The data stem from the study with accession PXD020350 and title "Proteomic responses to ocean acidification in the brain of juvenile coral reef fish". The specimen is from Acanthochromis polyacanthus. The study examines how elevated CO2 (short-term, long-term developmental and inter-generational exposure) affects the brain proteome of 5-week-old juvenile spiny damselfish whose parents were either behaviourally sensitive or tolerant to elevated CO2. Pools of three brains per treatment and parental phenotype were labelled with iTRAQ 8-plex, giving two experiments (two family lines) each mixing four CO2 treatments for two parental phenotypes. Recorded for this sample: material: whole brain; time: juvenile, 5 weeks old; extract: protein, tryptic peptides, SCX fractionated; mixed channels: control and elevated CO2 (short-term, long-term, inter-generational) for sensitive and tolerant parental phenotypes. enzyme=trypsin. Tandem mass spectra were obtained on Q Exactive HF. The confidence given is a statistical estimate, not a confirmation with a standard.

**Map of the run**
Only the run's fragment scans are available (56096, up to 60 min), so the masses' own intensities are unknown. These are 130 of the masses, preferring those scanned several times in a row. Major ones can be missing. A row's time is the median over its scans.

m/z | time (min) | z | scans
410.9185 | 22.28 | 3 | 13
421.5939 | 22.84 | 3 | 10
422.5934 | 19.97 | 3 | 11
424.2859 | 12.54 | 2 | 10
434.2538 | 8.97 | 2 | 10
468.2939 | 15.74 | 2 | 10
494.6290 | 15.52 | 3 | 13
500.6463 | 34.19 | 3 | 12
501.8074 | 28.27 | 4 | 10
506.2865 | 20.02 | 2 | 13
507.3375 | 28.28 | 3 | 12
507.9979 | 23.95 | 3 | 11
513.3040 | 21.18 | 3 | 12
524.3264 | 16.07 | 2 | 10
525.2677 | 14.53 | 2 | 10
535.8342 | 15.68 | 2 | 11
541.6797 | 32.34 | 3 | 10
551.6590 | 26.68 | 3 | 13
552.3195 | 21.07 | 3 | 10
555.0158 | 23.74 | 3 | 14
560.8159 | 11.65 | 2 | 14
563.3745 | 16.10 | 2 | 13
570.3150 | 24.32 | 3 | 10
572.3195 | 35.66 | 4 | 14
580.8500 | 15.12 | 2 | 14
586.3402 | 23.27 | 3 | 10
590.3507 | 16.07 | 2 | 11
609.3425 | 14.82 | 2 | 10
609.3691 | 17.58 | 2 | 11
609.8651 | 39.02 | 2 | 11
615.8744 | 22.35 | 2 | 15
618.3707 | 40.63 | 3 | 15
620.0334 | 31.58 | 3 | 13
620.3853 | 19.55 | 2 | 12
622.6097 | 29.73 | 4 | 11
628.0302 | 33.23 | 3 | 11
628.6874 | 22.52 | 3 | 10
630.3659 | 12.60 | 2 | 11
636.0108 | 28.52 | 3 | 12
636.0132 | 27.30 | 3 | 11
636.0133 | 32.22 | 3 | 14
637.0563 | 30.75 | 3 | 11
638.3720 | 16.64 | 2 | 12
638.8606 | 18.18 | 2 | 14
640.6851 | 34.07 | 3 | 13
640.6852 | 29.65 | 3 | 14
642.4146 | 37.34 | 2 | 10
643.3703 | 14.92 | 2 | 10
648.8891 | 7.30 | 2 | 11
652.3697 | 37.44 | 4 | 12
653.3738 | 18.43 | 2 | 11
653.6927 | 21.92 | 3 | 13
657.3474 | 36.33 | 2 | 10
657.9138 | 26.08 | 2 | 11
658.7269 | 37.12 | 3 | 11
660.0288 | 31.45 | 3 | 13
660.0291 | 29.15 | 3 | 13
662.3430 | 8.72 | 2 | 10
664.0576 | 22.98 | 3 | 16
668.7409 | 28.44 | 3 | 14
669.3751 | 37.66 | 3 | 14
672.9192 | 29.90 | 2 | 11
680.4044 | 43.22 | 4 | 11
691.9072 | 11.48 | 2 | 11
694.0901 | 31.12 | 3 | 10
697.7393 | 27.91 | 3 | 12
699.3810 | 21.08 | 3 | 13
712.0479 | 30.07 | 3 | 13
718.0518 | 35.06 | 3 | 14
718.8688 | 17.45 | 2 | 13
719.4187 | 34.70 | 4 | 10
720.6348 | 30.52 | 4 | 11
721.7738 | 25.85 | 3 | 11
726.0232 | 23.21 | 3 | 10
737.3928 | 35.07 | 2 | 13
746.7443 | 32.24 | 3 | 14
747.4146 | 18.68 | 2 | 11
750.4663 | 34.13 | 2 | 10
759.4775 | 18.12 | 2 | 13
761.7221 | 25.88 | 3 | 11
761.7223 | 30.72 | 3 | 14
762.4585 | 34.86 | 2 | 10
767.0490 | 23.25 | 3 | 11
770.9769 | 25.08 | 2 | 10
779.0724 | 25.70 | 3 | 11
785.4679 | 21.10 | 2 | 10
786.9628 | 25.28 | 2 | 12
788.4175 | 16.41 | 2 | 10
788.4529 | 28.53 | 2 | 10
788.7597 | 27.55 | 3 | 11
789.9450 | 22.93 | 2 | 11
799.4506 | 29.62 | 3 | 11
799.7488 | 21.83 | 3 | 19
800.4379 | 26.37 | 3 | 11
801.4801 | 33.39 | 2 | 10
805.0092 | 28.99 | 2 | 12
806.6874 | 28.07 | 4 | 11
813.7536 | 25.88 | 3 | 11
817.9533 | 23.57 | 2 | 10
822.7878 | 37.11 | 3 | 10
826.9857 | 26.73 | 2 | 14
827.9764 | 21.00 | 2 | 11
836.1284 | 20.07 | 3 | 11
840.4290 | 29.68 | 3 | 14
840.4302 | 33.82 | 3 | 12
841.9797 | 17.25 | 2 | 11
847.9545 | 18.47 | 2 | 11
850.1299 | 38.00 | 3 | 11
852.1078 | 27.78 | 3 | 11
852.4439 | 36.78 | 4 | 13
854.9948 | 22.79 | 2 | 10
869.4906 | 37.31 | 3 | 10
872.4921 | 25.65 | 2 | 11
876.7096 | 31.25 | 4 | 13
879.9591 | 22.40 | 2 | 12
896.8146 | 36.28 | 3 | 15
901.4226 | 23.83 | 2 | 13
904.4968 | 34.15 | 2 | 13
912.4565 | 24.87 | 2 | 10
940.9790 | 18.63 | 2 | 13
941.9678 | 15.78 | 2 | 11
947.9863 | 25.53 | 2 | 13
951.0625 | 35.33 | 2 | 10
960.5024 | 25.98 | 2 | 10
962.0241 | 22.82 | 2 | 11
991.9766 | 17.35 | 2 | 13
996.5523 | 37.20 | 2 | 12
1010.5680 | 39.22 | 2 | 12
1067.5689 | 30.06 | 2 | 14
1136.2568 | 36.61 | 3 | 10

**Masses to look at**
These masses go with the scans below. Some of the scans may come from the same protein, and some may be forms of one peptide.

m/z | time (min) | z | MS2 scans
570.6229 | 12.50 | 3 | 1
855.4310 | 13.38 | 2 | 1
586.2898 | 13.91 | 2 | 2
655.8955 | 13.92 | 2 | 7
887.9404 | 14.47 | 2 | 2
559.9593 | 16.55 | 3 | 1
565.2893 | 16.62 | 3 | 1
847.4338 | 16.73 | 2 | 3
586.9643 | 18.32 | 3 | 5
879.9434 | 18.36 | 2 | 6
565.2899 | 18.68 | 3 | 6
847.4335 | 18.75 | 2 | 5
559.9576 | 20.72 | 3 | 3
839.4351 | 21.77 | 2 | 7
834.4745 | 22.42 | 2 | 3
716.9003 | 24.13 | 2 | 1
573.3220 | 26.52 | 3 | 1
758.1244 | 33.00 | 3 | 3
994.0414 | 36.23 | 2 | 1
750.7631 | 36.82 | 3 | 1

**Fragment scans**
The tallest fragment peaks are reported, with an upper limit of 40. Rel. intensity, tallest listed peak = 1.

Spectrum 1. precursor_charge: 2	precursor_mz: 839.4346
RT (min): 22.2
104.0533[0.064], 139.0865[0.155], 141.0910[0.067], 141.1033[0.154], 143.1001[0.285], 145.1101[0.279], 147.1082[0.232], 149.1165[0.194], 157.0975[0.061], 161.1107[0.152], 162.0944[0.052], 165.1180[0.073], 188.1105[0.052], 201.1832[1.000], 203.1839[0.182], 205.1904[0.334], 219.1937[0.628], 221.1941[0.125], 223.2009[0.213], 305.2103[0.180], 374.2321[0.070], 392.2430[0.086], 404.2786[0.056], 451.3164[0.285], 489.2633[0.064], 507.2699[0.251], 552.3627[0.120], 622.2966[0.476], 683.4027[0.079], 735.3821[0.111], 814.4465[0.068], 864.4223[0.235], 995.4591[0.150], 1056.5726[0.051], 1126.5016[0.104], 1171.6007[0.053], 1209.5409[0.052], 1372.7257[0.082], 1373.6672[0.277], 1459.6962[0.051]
Interpreted peaks: immonium M (104.0533), intact tag (305.2103), b1 (392.2430), y1 (451.3164), b2-H2O (489.2633), b2 (507.2699), y2 (552.3627), b3 (622.2966), y3 (683.4027), b4 (735.3821), y4 (814.4465), b5 (864.4223), b6 (995.4591), y6 (1056.5726), b7 (1126.5016), y7 (1171.6007), b8-H2O (1209.5409)
Putative peptide: [+304.2054]-SDDIEMMTK[+304.2054]
Estimated confidence: confident, 99%
Competing matches: nothing close

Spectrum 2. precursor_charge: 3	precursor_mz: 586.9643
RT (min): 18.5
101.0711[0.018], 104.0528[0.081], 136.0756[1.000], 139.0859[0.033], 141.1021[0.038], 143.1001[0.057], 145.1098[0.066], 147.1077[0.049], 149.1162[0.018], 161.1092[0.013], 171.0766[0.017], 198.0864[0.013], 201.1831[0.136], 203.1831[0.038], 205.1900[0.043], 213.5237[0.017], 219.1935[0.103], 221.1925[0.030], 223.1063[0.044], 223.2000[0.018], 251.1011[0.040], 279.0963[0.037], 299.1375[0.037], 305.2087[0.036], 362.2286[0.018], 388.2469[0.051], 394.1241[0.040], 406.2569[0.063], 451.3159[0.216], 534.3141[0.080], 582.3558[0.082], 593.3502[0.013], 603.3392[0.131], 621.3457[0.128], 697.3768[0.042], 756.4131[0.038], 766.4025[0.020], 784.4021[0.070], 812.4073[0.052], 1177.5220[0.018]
Interpreted peaks: immonium Q (101.0711), immonium M (104.0528), immonium Y (136.0756), int SY-CO (223.1063), int SY (251.1011), int YD (279.0963), intact tag (305.2087), int YDD (394.1241), b1 (406.2569), y1 (451.3159), b2 (534.3141), y2 (582.3558), a3 (593.3502), b3-H2O (603.3392), b3 (621.3457), y3 (697.3768), a4 (756.4131), b4-H2O (766.4025), b4 (784.4021), y4 (812.4073), b7 (1177.5220)
Putative peptide: [+304.2054]-TQSYYDDMK[+304.2054]
Estimated confidence: confident, 99%
Competing matches: nothing close

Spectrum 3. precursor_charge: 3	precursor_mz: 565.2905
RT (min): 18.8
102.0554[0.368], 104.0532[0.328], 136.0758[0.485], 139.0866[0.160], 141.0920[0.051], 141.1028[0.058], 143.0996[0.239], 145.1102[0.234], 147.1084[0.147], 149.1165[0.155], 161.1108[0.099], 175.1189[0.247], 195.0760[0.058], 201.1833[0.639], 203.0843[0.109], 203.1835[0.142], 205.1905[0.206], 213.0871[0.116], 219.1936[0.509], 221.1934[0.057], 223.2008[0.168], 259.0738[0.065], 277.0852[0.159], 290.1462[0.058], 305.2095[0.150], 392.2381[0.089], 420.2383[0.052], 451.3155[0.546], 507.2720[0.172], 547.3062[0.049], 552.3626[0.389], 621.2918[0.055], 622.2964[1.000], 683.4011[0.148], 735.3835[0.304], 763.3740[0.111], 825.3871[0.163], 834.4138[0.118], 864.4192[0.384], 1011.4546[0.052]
Against scan 1, the neutral mass is about 16.00 Da heavier. Shared peaks include scan 1's b1, b2, b3, b4, b5, y1, y2 and y3. Moved by the same mass: that scan's b6 to 1011.4546.
Interpreted peaks: immonium E (102.0554), immonium M (104.0532), intact tag (305.2095), b1 (392.2381), y1 (451.3155), b2 (507.2720), y2 (552.3626), b3 (622.2964), y3 (683.4011), b4 (735.3835), b5 (864.4192), b6 (1011.4546)
Putative peptide: [+304.2054]-SDDIEM[+15.9949]MTK[+304.2054]
Estimated confidence: confident, 99%
Competing matches: nothing close

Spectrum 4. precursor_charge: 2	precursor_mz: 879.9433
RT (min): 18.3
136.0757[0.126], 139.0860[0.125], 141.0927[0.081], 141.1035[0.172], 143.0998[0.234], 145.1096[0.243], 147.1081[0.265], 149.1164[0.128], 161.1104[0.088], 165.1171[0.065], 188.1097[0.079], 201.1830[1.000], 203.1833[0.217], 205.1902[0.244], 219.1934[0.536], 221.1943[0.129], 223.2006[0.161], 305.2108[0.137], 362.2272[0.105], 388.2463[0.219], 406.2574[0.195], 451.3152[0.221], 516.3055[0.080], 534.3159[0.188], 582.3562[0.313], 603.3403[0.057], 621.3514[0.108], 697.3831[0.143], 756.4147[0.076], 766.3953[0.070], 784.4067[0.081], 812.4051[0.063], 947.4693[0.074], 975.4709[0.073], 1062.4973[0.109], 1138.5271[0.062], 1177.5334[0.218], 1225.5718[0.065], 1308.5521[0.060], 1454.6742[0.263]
The same neutral mass as scan 2, in a different charge state and at about the same time. The peaks in common include scan 2's b2, b3, b4, b7, y1, y2, y3 and y4.
Interpreted peaks: immonium Y (136.0757), intact tag (305.2108), b1 (406.2574), y1 (451.3152), b2-H2O (516.3055), b2 (534.3159), y2 (582.3562), b3-H2O (603.3403), b3 (621.3514), y3 (697.3831), a4 (756.4147), b4-H2O (766.3953), b4 (784.4067), y4 (812.4051), b5 (947.4693), y5 (975.4709), b6 (1062.4973), y6 (1138.5271), b7 (1177.5334), y7 (1225.5718), b8 (1308.5521)
Putative peptide: [+304.2054]-TQSYYDDMK[+304.2054]
Estimated confidence: confident, 99%
Competing matches: nothing close

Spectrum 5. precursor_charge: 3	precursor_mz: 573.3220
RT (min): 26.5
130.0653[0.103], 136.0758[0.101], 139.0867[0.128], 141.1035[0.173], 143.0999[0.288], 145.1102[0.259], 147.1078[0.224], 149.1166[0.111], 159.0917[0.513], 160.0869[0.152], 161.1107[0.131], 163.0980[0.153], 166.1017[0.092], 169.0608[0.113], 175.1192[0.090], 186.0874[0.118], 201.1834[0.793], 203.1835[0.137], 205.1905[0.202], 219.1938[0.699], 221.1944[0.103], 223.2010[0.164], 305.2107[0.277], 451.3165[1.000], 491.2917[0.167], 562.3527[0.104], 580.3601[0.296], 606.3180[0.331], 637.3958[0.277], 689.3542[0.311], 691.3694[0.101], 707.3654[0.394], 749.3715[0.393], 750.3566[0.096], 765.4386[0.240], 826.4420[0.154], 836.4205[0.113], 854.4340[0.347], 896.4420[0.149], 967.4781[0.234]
Interpreted peaks: immonium W (159.0917), intact tag (305.2107), y1 (451.3165), y2 (637.3958), b4 (749.3715), b5 (896.4420), b6 (967.4781)
Putative peptide: [+304.2054]-SQNDFALWK[+304.2054] via the M+1 peak
Estimated confidence: confident, 99%
Competing matches: nothing close

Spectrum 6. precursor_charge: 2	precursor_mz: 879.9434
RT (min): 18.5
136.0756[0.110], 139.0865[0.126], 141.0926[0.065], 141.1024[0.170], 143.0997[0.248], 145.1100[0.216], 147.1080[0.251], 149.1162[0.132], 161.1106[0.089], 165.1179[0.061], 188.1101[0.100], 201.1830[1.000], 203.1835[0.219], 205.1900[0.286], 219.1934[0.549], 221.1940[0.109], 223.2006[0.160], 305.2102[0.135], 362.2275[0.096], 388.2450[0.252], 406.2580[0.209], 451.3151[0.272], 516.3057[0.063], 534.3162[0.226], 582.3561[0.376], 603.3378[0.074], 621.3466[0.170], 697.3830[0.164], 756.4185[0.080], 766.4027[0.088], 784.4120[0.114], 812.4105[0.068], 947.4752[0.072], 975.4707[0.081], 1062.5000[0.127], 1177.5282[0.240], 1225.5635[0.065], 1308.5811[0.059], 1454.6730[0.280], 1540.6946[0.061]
Same precursor as scan 4 and at about the same time. Shared peaks include scan 4's b6, b7, y1, y2, y3, y4, y5 and y7.
Interpreted peaks: immonium Y (136.0756), intact tag (305.2102), b1 (406.2580), y1 (451.3151), b2-H2O (516.3057), b2 (534.3162), y2 (582.3561), b3-H2O (603.3378), b3 (621.3466), y3 (697.3830), a4 (756.4185), b4-H2O (766.4027), b4 (784.4120), y4 (812.4105), b5 (947.4752), y5 (975.4707), b6 (1062.5000), b7 (1177.5282), y7 (1225.5635)
Putative peptide: [+304.2054]-TQSYYDDMK[+304.2054]
Estimated confidence: confident, 99%
Competing matches: nothing close

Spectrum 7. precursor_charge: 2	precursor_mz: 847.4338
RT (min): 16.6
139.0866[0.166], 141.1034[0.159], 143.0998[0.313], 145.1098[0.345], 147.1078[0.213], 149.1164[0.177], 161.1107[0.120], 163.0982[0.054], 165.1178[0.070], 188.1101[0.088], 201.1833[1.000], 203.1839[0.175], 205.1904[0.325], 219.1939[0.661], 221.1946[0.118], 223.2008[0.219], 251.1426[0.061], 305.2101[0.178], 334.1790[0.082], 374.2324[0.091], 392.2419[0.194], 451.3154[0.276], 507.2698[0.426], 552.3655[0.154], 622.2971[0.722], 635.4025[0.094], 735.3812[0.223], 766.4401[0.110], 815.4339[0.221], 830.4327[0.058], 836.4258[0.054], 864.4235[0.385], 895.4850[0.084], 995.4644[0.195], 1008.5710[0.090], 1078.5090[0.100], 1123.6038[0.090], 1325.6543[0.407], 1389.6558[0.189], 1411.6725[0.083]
The same neutral mass as scan 3, in a different charge state, but 2 min earlier. A modification may sit on another residue here, which would move the fragments between the two sites. Shared peaks include scan 3's b1, b2, b3, b4, b5, y1 and y2.
Interpreted peaks: intact tag (305.2101), b1 (392.2419), y1 (451.3154), b2 (507.2698), y2 (552.3655), b3 (622.2971), y3-CH4SO (635.4025), b4 (735.3812), y4-CH4SO (766.4401), precursor-CH4SO^2 (815.4339), y4 (830.4327), a5 (836.4258), b5 (864.4235), y5-CH4SO (895.4850), b6 (995.4644), y6-CH4SO (1008.5710)
Putative peptide: [+304.2054]-SDDIEMM[+15.9949]TK[+304.2054]
Estimated confidence: confident, 98%
Competing matches: nothing close

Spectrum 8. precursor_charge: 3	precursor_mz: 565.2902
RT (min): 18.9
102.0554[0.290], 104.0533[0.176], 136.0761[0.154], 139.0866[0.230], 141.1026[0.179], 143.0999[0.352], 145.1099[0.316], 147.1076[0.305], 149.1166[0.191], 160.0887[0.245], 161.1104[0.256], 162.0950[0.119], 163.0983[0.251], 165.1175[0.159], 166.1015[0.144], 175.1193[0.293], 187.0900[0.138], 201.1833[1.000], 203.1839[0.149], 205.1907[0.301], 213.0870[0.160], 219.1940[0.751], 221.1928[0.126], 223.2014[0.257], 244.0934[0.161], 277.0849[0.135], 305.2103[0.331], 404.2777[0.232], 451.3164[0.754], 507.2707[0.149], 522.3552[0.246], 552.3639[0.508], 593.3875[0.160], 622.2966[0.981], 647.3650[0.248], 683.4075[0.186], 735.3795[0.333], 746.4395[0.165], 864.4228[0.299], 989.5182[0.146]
Same precursor as scan 3 and at about the same time. The peaks in common include that scan's b2, b3, b4, b5, y1, y2 and y3.
Interpreted peaks: immonium E (102.0554), immonium M (104.0533), intact tag (305.2103), y1 (451.3164), b2 (507.2707), y2 (552.3639), b3 (622.2966), y3 (683.4075), b4 (735.3795), b5 (864.4228)
Putative peptide: [+304.2054]-SDDIEM[+15.9949]MTK[+304.2054]
Estimated confidence: probable, 95%
Competing matches: nothing close

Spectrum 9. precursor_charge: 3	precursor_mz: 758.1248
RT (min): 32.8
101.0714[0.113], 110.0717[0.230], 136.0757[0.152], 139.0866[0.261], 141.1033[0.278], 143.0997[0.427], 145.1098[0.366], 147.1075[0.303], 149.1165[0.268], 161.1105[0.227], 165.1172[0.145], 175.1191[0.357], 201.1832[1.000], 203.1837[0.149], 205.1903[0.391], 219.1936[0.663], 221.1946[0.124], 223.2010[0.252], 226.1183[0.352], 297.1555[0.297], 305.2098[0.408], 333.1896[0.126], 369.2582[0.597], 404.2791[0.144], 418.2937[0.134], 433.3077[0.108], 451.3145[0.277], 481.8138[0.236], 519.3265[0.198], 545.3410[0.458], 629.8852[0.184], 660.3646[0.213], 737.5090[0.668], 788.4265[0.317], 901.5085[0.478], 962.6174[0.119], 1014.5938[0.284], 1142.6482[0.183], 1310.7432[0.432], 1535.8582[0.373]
Interpreted peaks: immonium Q (101.0714), y1 (175.1191), int PQ (226.1183), int QPA (297.1555), intact tag (305.2098), y3 (333.1896), b1^2 (369.2582), b3^2 (481.8138), y5 (545.3410), b6^2 (629.8852), y6 (660.3646), b1 (737.5090), y7 (788.4265), y8 (901.5085), b3 (962.6174), y9 (1014.5938), y10 (1142.6482), y12 (1310.7432), y14 (1535.8582)
Putative peptide: [+304.2054]-K[+304.2054]PQPAQILQDVLSAR
Estimated confidence: confident, 99%
Competing matches: nothing close

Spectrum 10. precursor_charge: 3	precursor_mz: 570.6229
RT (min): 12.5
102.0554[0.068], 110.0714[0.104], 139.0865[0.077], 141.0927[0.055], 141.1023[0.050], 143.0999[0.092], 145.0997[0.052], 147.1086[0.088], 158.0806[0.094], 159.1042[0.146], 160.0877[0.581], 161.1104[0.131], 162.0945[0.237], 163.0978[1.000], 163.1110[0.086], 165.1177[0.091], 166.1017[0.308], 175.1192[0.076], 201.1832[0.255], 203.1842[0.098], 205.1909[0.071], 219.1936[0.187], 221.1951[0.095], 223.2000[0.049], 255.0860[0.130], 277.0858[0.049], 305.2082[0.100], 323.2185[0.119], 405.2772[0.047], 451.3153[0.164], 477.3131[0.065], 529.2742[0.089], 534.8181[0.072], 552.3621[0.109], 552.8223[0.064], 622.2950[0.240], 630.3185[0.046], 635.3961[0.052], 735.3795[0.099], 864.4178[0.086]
Relative to scan 7, this peptide measures about 15.99 Da heavier. Shared peaks include that scan's b3, b4, b5, y1 and y2.
Interpreted peaks: immonium E (102.0554), intact tag (305.2082), y1 (451.3153), y2 (552.3621), b3 (622.2950), y3-CH4SO (635.3961), b4 (735.3795), b5 (864.4178)
Putative peptide: [+304.2054]-SDDIEM[+15.9949]M[+15.9949]TK[+304.2054]
Estimated confidence: probable, 90%
Competing matches: nothing close

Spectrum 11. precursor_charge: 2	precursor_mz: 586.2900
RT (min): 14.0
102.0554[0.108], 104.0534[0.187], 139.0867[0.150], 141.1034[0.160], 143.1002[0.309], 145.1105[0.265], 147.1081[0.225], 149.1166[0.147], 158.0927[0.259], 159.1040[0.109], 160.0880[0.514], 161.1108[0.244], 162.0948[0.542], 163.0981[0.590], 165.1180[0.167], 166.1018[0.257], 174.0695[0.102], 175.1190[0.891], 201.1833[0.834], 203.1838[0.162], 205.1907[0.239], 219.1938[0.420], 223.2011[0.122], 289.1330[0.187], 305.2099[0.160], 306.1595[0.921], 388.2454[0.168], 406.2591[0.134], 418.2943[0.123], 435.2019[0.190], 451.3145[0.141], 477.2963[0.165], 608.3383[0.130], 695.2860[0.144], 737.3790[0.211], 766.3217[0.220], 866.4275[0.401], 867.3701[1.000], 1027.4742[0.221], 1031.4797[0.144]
Interpreted peaks: immonium E (102.0554), immonium M (104.0534), y1-NH3 (158.0927), y1 (175.1190), y2-NH3 (289.1330), intact tag (305.2099), y2 (306.1595), b1 (406.2591), y3 (435.2019), b2 (477.2963), b3 (608.3383), y5 (695.2860), b4 (737.3790), y6 (766.3217), b5 (866.4275)
Putative peptide: [+304.2054]-TAMEEMR
Estimated confidence: confident, 99%
Competing matches: nothing close

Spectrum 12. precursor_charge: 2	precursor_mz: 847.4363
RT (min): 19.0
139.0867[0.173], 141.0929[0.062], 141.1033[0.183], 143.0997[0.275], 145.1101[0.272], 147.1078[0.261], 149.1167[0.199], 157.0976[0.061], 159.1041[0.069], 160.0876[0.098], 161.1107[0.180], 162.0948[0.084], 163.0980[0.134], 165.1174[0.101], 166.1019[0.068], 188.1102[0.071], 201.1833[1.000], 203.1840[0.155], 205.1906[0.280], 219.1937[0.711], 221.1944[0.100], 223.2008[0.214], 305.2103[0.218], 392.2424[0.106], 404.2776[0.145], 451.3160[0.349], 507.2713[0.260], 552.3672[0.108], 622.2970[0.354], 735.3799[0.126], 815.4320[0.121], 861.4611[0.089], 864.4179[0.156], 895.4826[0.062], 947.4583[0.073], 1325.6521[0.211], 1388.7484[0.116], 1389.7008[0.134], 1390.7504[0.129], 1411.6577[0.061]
The same precursor as scan 7, but 2 min later. A modification may sit on another residue here, which would move the fragments between the two sites. Recurring here: that scan's b1, b2, b3, b4, b5, y1 and y2.
Interpreted peaks: intact tag (305.2103), b1 (392.2424), y1 (451.3160), b2 (507.2713), y2 (552.3672), b3 (622.2970), b4 (735.3799), precursor-CH4SO^2 (815.4320), b5 (864.4179), y5-CH4SO (895.4826), b6-CH4SO (947.4583)
Putative peptide: [+304.2054]-SDDIEM[+15.9949]MTK[+304.2054]
Estimated confidence: possible, 50%
Competing matches: [+304.2054]-SDDIEMM[+15.9949]TK[+304.2054] (possible, 45%)
Positional isomers that this scan does not fully resolve.

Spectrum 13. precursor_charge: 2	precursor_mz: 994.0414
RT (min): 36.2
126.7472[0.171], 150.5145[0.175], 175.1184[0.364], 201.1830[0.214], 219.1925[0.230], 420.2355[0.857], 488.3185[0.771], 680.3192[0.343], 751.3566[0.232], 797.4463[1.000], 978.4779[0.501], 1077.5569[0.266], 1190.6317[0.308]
Interpreted peaks: y1 (175.1184), b1 (420.2355), y4 (488.3185), b3 (680.3192), b4 (751.3566), y7 (797.4463), b6 (978.4779), b7 (1077.5569), b8 (1190.6317)
Putative peptide: [+304.2054]-DMEALNVLPPDVLTR
Estimated confidence: confident, 99%
Competing matches: nothing close

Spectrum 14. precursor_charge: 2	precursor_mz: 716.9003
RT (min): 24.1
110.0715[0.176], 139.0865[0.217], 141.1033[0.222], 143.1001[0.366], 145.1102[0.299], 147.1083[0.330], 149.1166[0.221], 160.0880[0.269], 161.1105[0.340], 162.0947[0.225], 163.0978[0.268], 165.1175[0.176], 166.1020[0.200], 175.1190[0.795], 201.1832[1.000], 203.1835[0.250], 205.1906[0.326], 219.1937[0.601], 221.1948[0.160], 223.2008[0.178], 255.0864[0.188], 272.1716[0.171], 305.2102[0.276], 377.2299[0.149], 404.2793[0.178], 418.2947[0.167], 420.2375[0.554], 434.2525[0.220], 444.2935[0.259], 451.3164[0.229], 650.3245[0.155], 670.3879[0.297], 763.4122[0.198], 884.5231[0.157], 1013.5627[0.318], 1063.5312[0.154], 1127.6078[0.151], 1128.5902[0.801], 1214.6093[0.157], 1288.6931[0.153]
Interpreted peaks: y1 (175.1190), intact tag (305.2102), b1 (420.2375), y8-NH3^2 (434.2525), y4 (444.2935), b3 (650.3245), y6 (670.3879), b4 (763.4122), y8 (884.5231), y9 (1013.5627)
Putative peptide: [+304.2054]-DETLPELGVR
Estimated confidence: confident, 99%
Competing matches: nothing close

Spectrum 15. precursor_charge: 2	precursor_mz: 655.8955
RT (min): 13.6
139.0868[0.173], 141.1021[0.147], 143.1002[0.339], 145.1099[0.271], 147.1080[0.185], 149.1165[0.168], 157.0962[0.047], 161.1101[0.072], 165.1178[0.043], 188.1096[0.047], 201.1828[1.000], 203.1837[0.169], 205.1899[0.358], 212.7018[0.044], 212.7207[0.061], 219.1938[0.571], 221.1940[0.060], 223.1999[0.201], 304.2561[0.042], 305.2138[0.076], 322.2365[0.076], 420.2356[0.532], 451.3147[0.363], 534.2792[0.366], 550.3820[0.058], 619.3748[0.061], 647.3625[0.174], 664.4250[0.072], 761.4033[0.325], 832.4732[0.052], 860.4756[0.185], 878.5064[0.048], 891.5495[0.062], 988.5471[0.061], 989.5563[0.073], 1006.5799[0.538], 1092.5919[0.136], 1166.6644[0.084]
Interpreted peaks: no assignments
Putative peptide: no peptide assigned

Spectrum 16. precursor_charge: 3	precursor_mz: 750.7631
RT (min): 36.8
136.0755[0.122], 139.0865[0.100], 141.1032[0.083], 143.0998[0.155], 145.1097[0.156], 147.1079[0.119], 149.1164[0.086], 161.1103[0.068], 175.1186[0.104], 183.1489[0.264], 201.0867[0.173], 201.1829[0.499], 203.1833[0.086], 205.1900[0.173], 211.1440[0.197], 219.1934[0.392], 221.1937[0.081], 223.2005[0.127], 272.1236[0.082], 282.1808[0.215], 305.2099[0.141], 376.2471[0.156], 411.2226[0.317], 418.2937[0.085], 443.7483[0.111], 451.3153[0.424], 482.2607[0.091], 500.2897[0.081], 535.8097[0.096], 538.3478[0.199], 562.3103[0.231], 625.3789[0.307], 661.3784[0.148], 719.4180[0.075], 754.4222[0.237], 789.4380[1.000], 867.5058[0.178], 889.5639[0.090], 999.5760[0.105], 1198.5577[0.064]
Interpreted peaks: int PL-CO (183.1489), int AE (201.0867), int PL (211.1440), int AEA (272.1236), int PLA (282.1808), intact tag (305.2099), b1 (376.2471), int PLAE (411.2226), y1 (451.3153), int PLAEA (482.2607), y2 (538.3478), b3 (562.3103), y3 (625.3789), b4 (661.3784), y4 (754.4222), b5 (789.4380), y5 (867.5058), b7 (999.5760)
Putative peptide: [+304.2054]-AADVQPLAEALLESSK[+304.2054]
Estimated confidence: confident, 99%
Competing matches: nothing close

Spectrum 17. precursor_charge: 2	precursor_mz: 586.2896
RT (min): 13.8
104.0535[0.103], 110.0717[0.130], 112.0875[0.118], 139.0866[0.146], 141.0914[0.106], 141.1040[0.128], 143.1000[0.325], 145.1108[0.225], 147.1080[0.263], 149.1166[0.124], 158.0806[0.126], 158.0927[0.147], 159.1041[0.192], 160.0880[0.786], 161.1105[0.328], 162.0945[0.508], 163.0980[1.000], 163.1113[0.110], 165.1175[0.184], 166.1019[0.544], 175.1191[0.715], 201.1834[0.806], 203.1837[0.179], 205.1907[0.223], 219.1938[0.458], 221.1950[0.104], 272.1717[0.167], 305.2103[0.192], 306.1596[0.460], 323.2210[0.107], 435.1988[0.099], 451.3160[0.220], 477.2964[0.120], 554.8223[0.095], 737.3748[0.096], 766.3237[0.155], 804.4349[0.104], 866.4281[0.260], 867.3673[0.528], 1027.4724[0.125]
The same precursor as scan 11 and at about the same time. The peaks in common include scan 11's b2, b4, b5, y1, y2, y3 and y6.
Interpreted peaks: immonium M (104.0535), immonium R-NH3 (112.0875), y1-NH3 (158.0927), y1 (175.1191), intact tag (305.2103), y2 (306.1596), y3 (435.1988), b2 (477.2964), b4 (737.3748), y6 (766.3237), b5 (866.4281)
Putative peptide: [+304.2054]-TAMEEMR
Estimated confidence: confident, 99%
Competing matches: nothing close

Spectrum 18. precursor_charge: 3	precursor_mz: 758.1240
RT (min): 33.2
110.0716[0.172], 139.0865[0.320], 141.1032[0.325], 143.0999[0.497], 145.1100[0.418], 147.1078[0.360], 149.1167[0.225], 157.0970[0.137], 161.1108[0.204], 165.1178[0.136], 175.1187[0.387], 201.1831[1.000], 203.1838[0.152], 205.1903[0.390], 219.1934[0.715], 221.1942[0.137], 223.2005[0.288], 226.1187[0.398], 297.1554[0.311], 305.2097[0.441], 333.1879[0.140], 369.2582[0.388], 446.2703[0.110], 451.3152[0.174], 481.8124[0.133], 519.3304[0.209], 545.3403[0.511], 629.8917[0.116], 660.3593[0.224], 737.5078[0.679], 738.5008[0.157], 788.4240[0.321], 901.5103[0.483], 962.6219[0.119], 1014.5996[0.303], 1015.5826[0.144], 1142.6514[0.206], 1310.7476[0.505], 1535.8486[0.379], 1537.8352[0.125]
The same precursor as scan 9 and at about the same time. Recurring here: scan 9's y5, y6, y7, y8, y9, y10, y12 and y14.
Interpreted peaks: y1 (175.1187), int PQ (226.1187), int QPA (297.1554), intact tag (305.2097), y3 (333.1879), b1^2 (369.2582), y4 (446.2703), b3^2 (481.8124), y5 (545.3403), b6^2 (629.8917), y6 (660.3593), b1 (737.5078), y7 (788.4240), y8 (901.5103), b3 (962.6219), y9 (1014.5996), y10 (1142.6514), y12 (1310.7476), y14 (1535.8486)
Putative peptide: [+304.2054]-K[+304.2054]PQPAQILQDVLSAR
Estimated confidence: confident, 99%
Competing matches: nothing close

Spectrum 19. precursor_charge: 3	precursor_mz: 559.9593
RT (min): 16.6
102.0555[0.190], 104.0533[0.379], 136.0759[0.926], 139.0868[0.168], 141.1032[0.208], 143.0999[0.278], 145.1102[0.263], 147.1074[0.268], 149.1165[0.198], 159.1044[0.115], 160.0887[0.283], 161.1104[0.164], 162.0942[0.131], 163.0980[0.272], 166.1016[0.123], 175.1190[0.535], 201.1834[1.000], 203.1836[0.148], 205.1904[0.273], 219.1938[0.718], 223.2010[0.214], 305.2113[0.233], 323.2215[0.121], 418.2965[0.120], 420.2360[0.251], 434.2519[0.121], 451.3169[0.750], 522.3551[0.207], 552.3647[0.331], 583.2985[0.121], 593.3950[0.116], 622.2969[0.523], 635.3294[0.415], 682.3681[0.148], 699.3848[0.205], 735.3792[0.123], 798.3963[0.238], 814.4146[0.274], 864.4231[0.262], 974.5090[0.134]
The same neutral mass as scan 1, at another charge, but 6 min earlier. The peaks in common include scan 1's b3, b4, b5, y1 and y2.
Interpreted peaks: immonium E (102.0555), immonium M (104.0533), intact tag (305.2113), y1 (451.3169), y2 (552.3647), b3 (622.2969), b4 (735.3792), b5 (864.4231)
Putative peptide: [+304.2054]-SDDIEMMTK[+304.2054]
Estimated confidence: confident, 99%
Competing matches: nothing close

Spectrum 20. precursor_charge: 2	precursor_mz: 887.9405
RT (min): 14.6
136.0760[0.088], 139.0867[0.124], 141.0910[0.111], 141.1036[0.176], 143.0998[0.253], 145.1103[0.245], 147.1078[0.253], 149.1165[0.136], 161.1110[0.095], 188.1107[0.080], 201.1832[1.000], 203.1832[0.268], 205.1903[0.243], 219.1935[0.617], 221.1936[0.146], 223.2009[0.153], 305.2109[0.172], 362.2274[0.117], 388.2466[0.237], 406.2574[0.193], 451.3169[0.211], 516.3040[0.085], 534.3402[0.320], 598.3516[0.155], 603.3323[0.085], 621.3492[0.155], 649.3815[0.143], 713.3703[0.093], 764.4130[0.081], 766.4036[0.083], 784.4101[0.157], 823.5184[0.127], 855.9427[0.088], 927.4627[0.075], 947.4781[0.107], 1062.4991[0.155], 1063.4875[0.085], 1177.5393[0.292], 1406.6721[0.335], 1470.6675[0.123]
Against scan 6, this peptide measures about 15.99 Da heavier. The peaks in common include scan 6's b1, b3, b4, b5, b6, b7 and y1. Moved by the same mass: scan 6's y2 to 598.3516, y3 to 713.3703.
Interpreted peaks: immonium Y (136.0760), intact tag (305.2109), b1 (406.2574), y1 (451.3169), b2-H2O (516.3040), y2 (598.3516), b3-H2O (603.3323), b3 (621.3492), y3-CH4SO (649.3815), y3 (713.3703), b4-H2O (766.4036), b4 (784.4101), precursor-CH4SO^2 (855.9427), b5 (947.4781), b6 (1062.4991), b7 (1177.5393)
Putative peptide: [+304.2054]-TQSYYDDM[+15.9949]K[+304.2054]
Estimated confidence: confident, 99%
Competing matches: nothing close

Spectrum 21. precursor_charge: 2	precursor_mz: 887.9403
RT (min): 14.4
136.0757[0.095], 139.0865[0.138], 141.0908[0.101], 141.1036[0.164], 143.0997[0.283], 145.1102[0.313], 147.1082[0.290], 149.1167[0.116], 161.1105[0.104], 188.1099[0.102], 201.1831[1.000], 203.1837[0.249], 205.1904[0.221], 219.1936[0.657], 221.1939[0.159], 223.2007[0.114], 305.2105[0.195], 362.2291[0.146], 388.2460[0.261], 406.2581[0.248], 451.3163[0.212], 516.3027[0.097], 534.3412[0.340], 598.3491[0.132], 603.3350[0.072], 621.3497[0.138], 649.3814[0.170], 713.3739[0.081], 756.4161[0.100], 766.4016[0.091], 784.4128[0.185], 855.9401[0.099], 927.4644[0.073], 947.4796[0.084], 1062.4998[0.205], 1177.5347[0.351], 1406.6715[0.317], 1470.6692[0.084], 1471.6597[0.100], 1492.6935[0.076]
The same precursor as scan 20 and at about the same time. The peaks in common include scan 20's b3, b4, b5, b6, b7, y1, y2 and y3.
Interpreted peaks: immonium Y (136.0757), intact tag (305.2105), b1 (406.2581), y1 (451.3163), b2-H2O (516.3027), y2 (598.3491), b3-H2O (603.3350), b3 (621.3497), y3-CH4SO (649.3814), y3 (713.3739), a4 (756.4161), b4-H2O (766.4016), b4 (784.4128), precursor-CH4SO^2 (855.9401), y5-CH4SO (927.4644), b5 (947.4796), b6 (1062.4998), b7 (1177.5347)
Putative peptide: [+304.2054]-TQSYYDDM[+15.9949]K[+304.2054]
Estimated confidence: confident, 99%
Competing matches: nothing close

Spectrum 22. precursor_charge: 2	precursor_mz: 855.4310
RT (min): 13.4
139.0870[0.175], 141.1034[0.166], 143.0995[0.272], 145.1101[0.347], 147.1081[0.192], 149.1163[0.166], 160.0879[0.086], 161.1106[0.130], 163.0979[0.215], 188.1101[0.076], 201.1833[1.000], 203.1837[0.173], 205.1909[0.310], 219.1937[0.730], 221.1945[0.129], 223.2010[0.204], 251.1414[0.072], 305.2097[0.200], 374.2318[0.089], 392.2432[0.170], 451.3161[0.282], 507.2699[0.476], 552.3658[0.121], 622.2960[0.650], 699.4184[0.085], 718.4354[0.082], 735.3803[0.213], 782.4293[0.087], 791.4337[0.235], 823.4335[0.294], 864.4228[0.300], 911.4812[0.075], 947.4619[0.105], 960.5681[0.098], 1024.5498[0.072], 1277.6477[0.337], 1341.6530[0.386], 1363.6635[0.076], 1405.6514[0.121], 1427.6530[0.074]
Same neutral mass as scan 10, in a different charge state. The peaks in common include that scan's b3, b4, b5, y1 and y2.
Interpreted peaks: intact tag (305.2097), b1 (392.2432), y1 (451.3161), b2 (507.2699), y2 (552.3658), b3 (622.2960), b4 (735.3803), precursor-CH4SO^2 (823.4335), b5 (864.4228), y5-CH4SO (911.4812), b6-CH4SO (947.4619)
Putative peptide: [+304.2054]-SDDIEM[+15.9949]M[+15.9949]TK[+304.2054]
Estimated confidence: confident, 99%
Competing matches: nothing close

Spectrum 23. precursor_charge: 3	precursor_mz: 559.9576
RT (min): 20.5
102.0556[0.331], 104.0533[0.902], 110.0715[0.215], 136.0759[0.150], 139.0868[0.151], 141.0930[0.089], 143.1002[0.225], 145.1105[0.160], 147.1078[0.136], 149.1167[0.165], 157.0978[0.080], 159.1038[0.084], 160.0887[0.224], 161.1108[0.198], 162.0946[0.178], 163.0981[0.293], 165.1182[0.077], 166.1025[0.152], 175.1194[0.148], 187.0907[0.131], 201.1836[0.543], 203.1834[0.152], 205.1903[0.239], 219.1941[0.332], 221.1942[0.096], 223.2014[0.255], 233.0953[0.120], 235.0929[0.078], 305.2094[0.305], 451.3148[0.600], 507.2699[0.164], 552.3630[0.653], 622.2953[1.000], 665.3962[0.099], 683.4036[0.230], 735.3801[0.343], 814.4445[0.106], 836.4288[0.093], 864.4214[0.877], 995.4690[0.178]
The same neutral mass as scan 1, in a different charge state, but 2 min earlier. Shared peaks include that scan's b3, b4, b5, b6, y1, y2, y3 and y4.
Interpreted peaks: immonium E (102.0556), immonium M (104.0533), int MT (233.0953), intact tag (305.2094), y1 (451.3148), b2 (507.2699), y2 (552.3630), b3 (622.2953), y3-H2O (665.3962), y3 (683.4036), b4 (735.3801), y4 (814.4445), a5 (836.4288), b5 (864.4214), b6 (995.4690)
Putative peptide: [+304.2054]-SDDIEMMTK[+304.2054]
Estimated confidence: confident, 99%
Competing matches: nothing close

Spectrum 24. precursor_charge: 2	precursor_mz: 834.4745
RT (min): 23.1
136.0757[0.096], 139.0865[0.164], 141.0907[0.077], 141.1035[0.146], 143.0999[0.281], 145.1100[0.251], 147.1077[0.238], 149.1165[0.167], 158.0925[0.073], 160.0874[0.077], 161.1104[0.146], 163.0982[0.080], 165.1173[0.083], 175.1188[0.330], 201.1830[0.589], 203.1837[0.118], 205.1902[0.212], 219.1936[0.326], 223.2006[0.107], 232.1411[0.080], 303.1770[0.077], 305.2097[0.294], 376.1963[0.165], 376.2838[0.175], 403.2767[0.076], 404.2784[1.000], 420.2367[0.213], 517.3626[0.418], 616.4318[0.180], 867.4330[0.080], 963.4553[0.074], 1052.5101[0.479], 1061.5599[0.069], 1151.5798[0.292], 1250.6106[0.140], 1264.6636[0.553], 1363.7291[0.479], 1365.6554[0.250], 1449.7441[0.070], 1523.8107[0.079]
Interpreted peaks: immonium Y (136.0757), y1-NH3 (158.0925), y1 (175.1188), y2 (232.1411), y3 (303.1770), intact tag (305.2097), a1 (376.2838), b1 (404.2784), b2 (517.3626), b3 (616.4318), y8 (867.4330), y10 (1052.5101), y11 (1151.5798), y12 (1264.6636)
Putative peptide: [+304.2054]-VLVGQSNSYIAGR
Estimated confidence: confident, 99%
Competing matches: nothing close

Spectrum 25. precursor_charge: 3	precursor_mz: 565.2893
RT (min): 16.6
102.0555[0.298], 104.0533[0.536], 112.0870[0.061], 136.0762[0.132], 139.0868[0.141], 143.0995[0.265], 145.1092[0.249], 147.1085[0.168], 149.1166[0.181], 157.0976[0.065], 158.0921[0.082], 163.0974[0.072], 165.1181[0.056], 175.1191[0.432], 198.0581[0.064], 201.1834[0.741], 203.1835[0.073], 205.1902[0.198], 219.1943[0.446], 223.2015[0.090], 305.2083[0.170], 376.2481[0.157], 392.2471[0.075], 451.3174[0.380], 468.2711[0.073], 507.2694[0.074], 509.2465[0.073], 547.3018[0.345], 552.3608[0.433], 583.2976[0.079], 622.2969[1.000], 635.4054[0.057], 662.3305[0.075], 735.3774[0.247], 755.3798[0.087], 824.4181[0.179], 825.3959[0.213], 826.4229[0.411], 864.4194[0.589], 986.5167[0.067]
Same precursor as scan 8, but 2 min earlier. A modification may sit on another residue here, which would move the fragments between the two sites. Recurring here: that scan's b2, b3, b4, b5, y1 and y2.
Interpreted peaks: immonium E (102.0555), immonium M (104.0533), b1 (392.2471), y1 (451.3174), b2 (507.2694), y2 (552.3608), b3 (622.2969), b4 (735.3774), b5 (864.4194)
Putative peptide: [+304.2054]-SDDIEMM[+15.9949]TK[+304.2054]
Estimated confidence: possible, 60%
Competing matches: [+304.2054]-SDDIEM[+15.9949]MTK[+304.2054] (possible, 40%)
Positional isomers that this scan does not fully resolve.

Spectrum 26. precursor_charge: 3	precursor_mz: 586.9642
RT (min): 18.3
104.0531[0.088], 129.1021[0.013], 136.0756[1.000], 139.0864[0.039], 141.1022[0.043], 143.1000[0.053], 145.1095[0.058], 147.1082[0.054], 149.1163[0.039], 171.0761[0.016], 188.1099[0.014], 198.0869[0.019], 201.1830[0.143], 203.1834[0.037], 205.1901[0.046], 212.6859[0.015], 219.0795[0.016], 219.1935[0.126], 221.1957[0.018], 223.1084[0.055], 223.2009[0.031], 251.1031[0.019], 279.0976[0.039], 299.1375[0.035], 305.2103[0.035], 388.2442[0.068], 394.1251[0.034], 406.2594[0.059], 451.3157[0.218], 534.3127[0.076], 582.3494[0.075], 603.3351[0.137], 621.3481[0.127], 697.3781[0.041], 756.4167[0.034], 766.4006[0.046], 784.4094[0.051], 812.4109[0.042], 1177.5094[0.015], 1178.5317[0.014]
Same precursor as scan 2 and at about the same time. The peaks in common include that scan's b2, b3, b4, b7, y1, y2, y3 and y4.
Interpreted peaks: immonium M (104.0531), immonium Y (136.0756), int SY-CO (223.1084), int SY (251.1031), int YD (279.0976), intact tag (305.2103), int YDD (394.1251), b1 (406.2594), y1 (451.3157), b2 (534.3127), y2 (582.3494), b3-H2O (603.3351), b3 (621.3481), y3 (697.3781), a4 (756.4167), b4-H2O (766.4006), b4 (784.4094), y4 (812.4109), b7 (1177.5094)
Putative peptide: [+304.2054]-TQSYYDDMK[+304.2054]
Estimated confidence: confident, 99%
Competing matches: nothing close

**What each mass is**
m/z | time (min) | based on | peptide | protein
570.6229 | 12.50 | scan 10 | [+304.2054]-SDDIEM[+15.9949]M[+15.9949]TK[+304.2054] | Amino acid transporter (A0A3Q1FP04)
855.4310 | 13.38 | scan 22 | [+304.2054]-SDDIEM[+15.9949]M[+15.9949]TK[+304.2054] | Amino acid transporter (A0A3Q1FP04)
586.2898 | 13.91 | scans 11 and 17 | [+304.2054]-TAMEEMR | Cysteine--tRNA ligase, cytoplasmic (A0A3Q1EVI1)
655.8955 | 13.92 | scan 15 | not assigned | -
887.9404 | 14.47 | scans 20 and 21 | [+304.2054]-TQSYYDDM[+15.9949]K[+304.2054] | Amino acid transporter (A0A3Q1FP04)
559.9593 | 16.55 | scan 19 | [+304.2054]-SDDIEMMTK[+304.2054] | Amino acid transporter (A0A3Q1FP04)
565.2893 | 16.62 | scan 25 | [+304.2054]-SDDIEMM[+15.9949]TK[+304.2054] (site uncertain) | Amino acid transporter (A0A3Q1FP04)
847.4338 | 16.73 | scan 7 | [+304.2054]-SDDIEMM[+15.9949]TK[+304.2054] | Amino acid transporter (A0A3Q1FP04)
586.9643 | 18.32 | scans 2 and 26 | [+304.2054]-TQSYYDDMK[+304.2054] | Amino acid transporter (A0A3Q1FP04)
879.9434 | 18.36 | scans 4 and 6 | [+304.2054]-TQSYYDDMK[+304.2054] | Amino acid transporter (A0A3Q1FP04)
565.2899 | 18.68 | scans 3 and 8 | [+304.2054]-SDDIEM[+15.9949]MTK[+304.2054] | Amino acid transporter (A0A3Q1FP04)
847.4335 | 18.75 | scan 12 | [+304.2054]-SDDIEM[+15.9949]MTK[+304.2054] (site uncertain) | Amino acid transporter (A0A3Q1FP04)
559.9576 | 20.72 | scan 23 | [+304.2054]-SDDIEMMTK[+304.2054] | Amino acid transporter (A0A3Q1FP04)
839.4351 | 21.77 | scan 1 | [+304.2054]-SDDIEMMTK[+304.2054] | Amino acid transporter (A0A3Q1FP04)
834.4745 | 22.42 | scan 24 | [+304.2054]-VLVGQSNSYIAGR | Cysteine--tRNA ligase, cytoplasmic (A0A3Q1EVI1)
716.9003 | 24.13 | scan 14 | [+304.2054]-DETLPELGVR | Cysteine--tRNA ligase, cytoplasmic (A0A3Q1EVI1)
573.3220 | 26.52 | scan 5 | [+304.2054]-SQNDFALWK[+304.2054] via the M+1 peak | Cysteine--tRNA ligase, cytoplasmic (A0A3Q1EVI1)
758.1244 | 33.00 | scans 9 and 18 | [+304.2054]-K[+304.2054]PQPAQILQDVLSAR | Cysteine--tRNA ligase, cytoplasmic (A0A3Q1EVI1)
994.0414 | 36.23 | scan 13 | [+304.2054]-DMEALNVLPPDVLTR | Cysteine--tRNA ligase, cytoplasmic (A0A3Q1EVI1)
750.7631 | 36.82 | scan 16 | [+304.2054]-AADVQPLAEALLESSK[+304.2054] | Cysteine--tRNA ligase, cytoplasmic (A0A3Q1EVI1)

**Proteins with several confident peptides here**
- Scans 1, 2, 3, 4, 6, 7, 8, 10, 12, 19, 20, 21, 22, 23, 25 and 26: 2 peptides of Amino acid transporter (A0A3Q1FP04). These scans cover residues 511-528 of its 537 residues.
- Scans 5, 9, 11, 13, 14, 16, 17, 18 and 24: 7 peptides of Cysteine--tRNA ligase, cytoplasmic (A0A3Q1EVI1). These scans cover residues 191-205, 246-261, 296-310, 386-394, 583-602 and 689-698 of its 816 residues.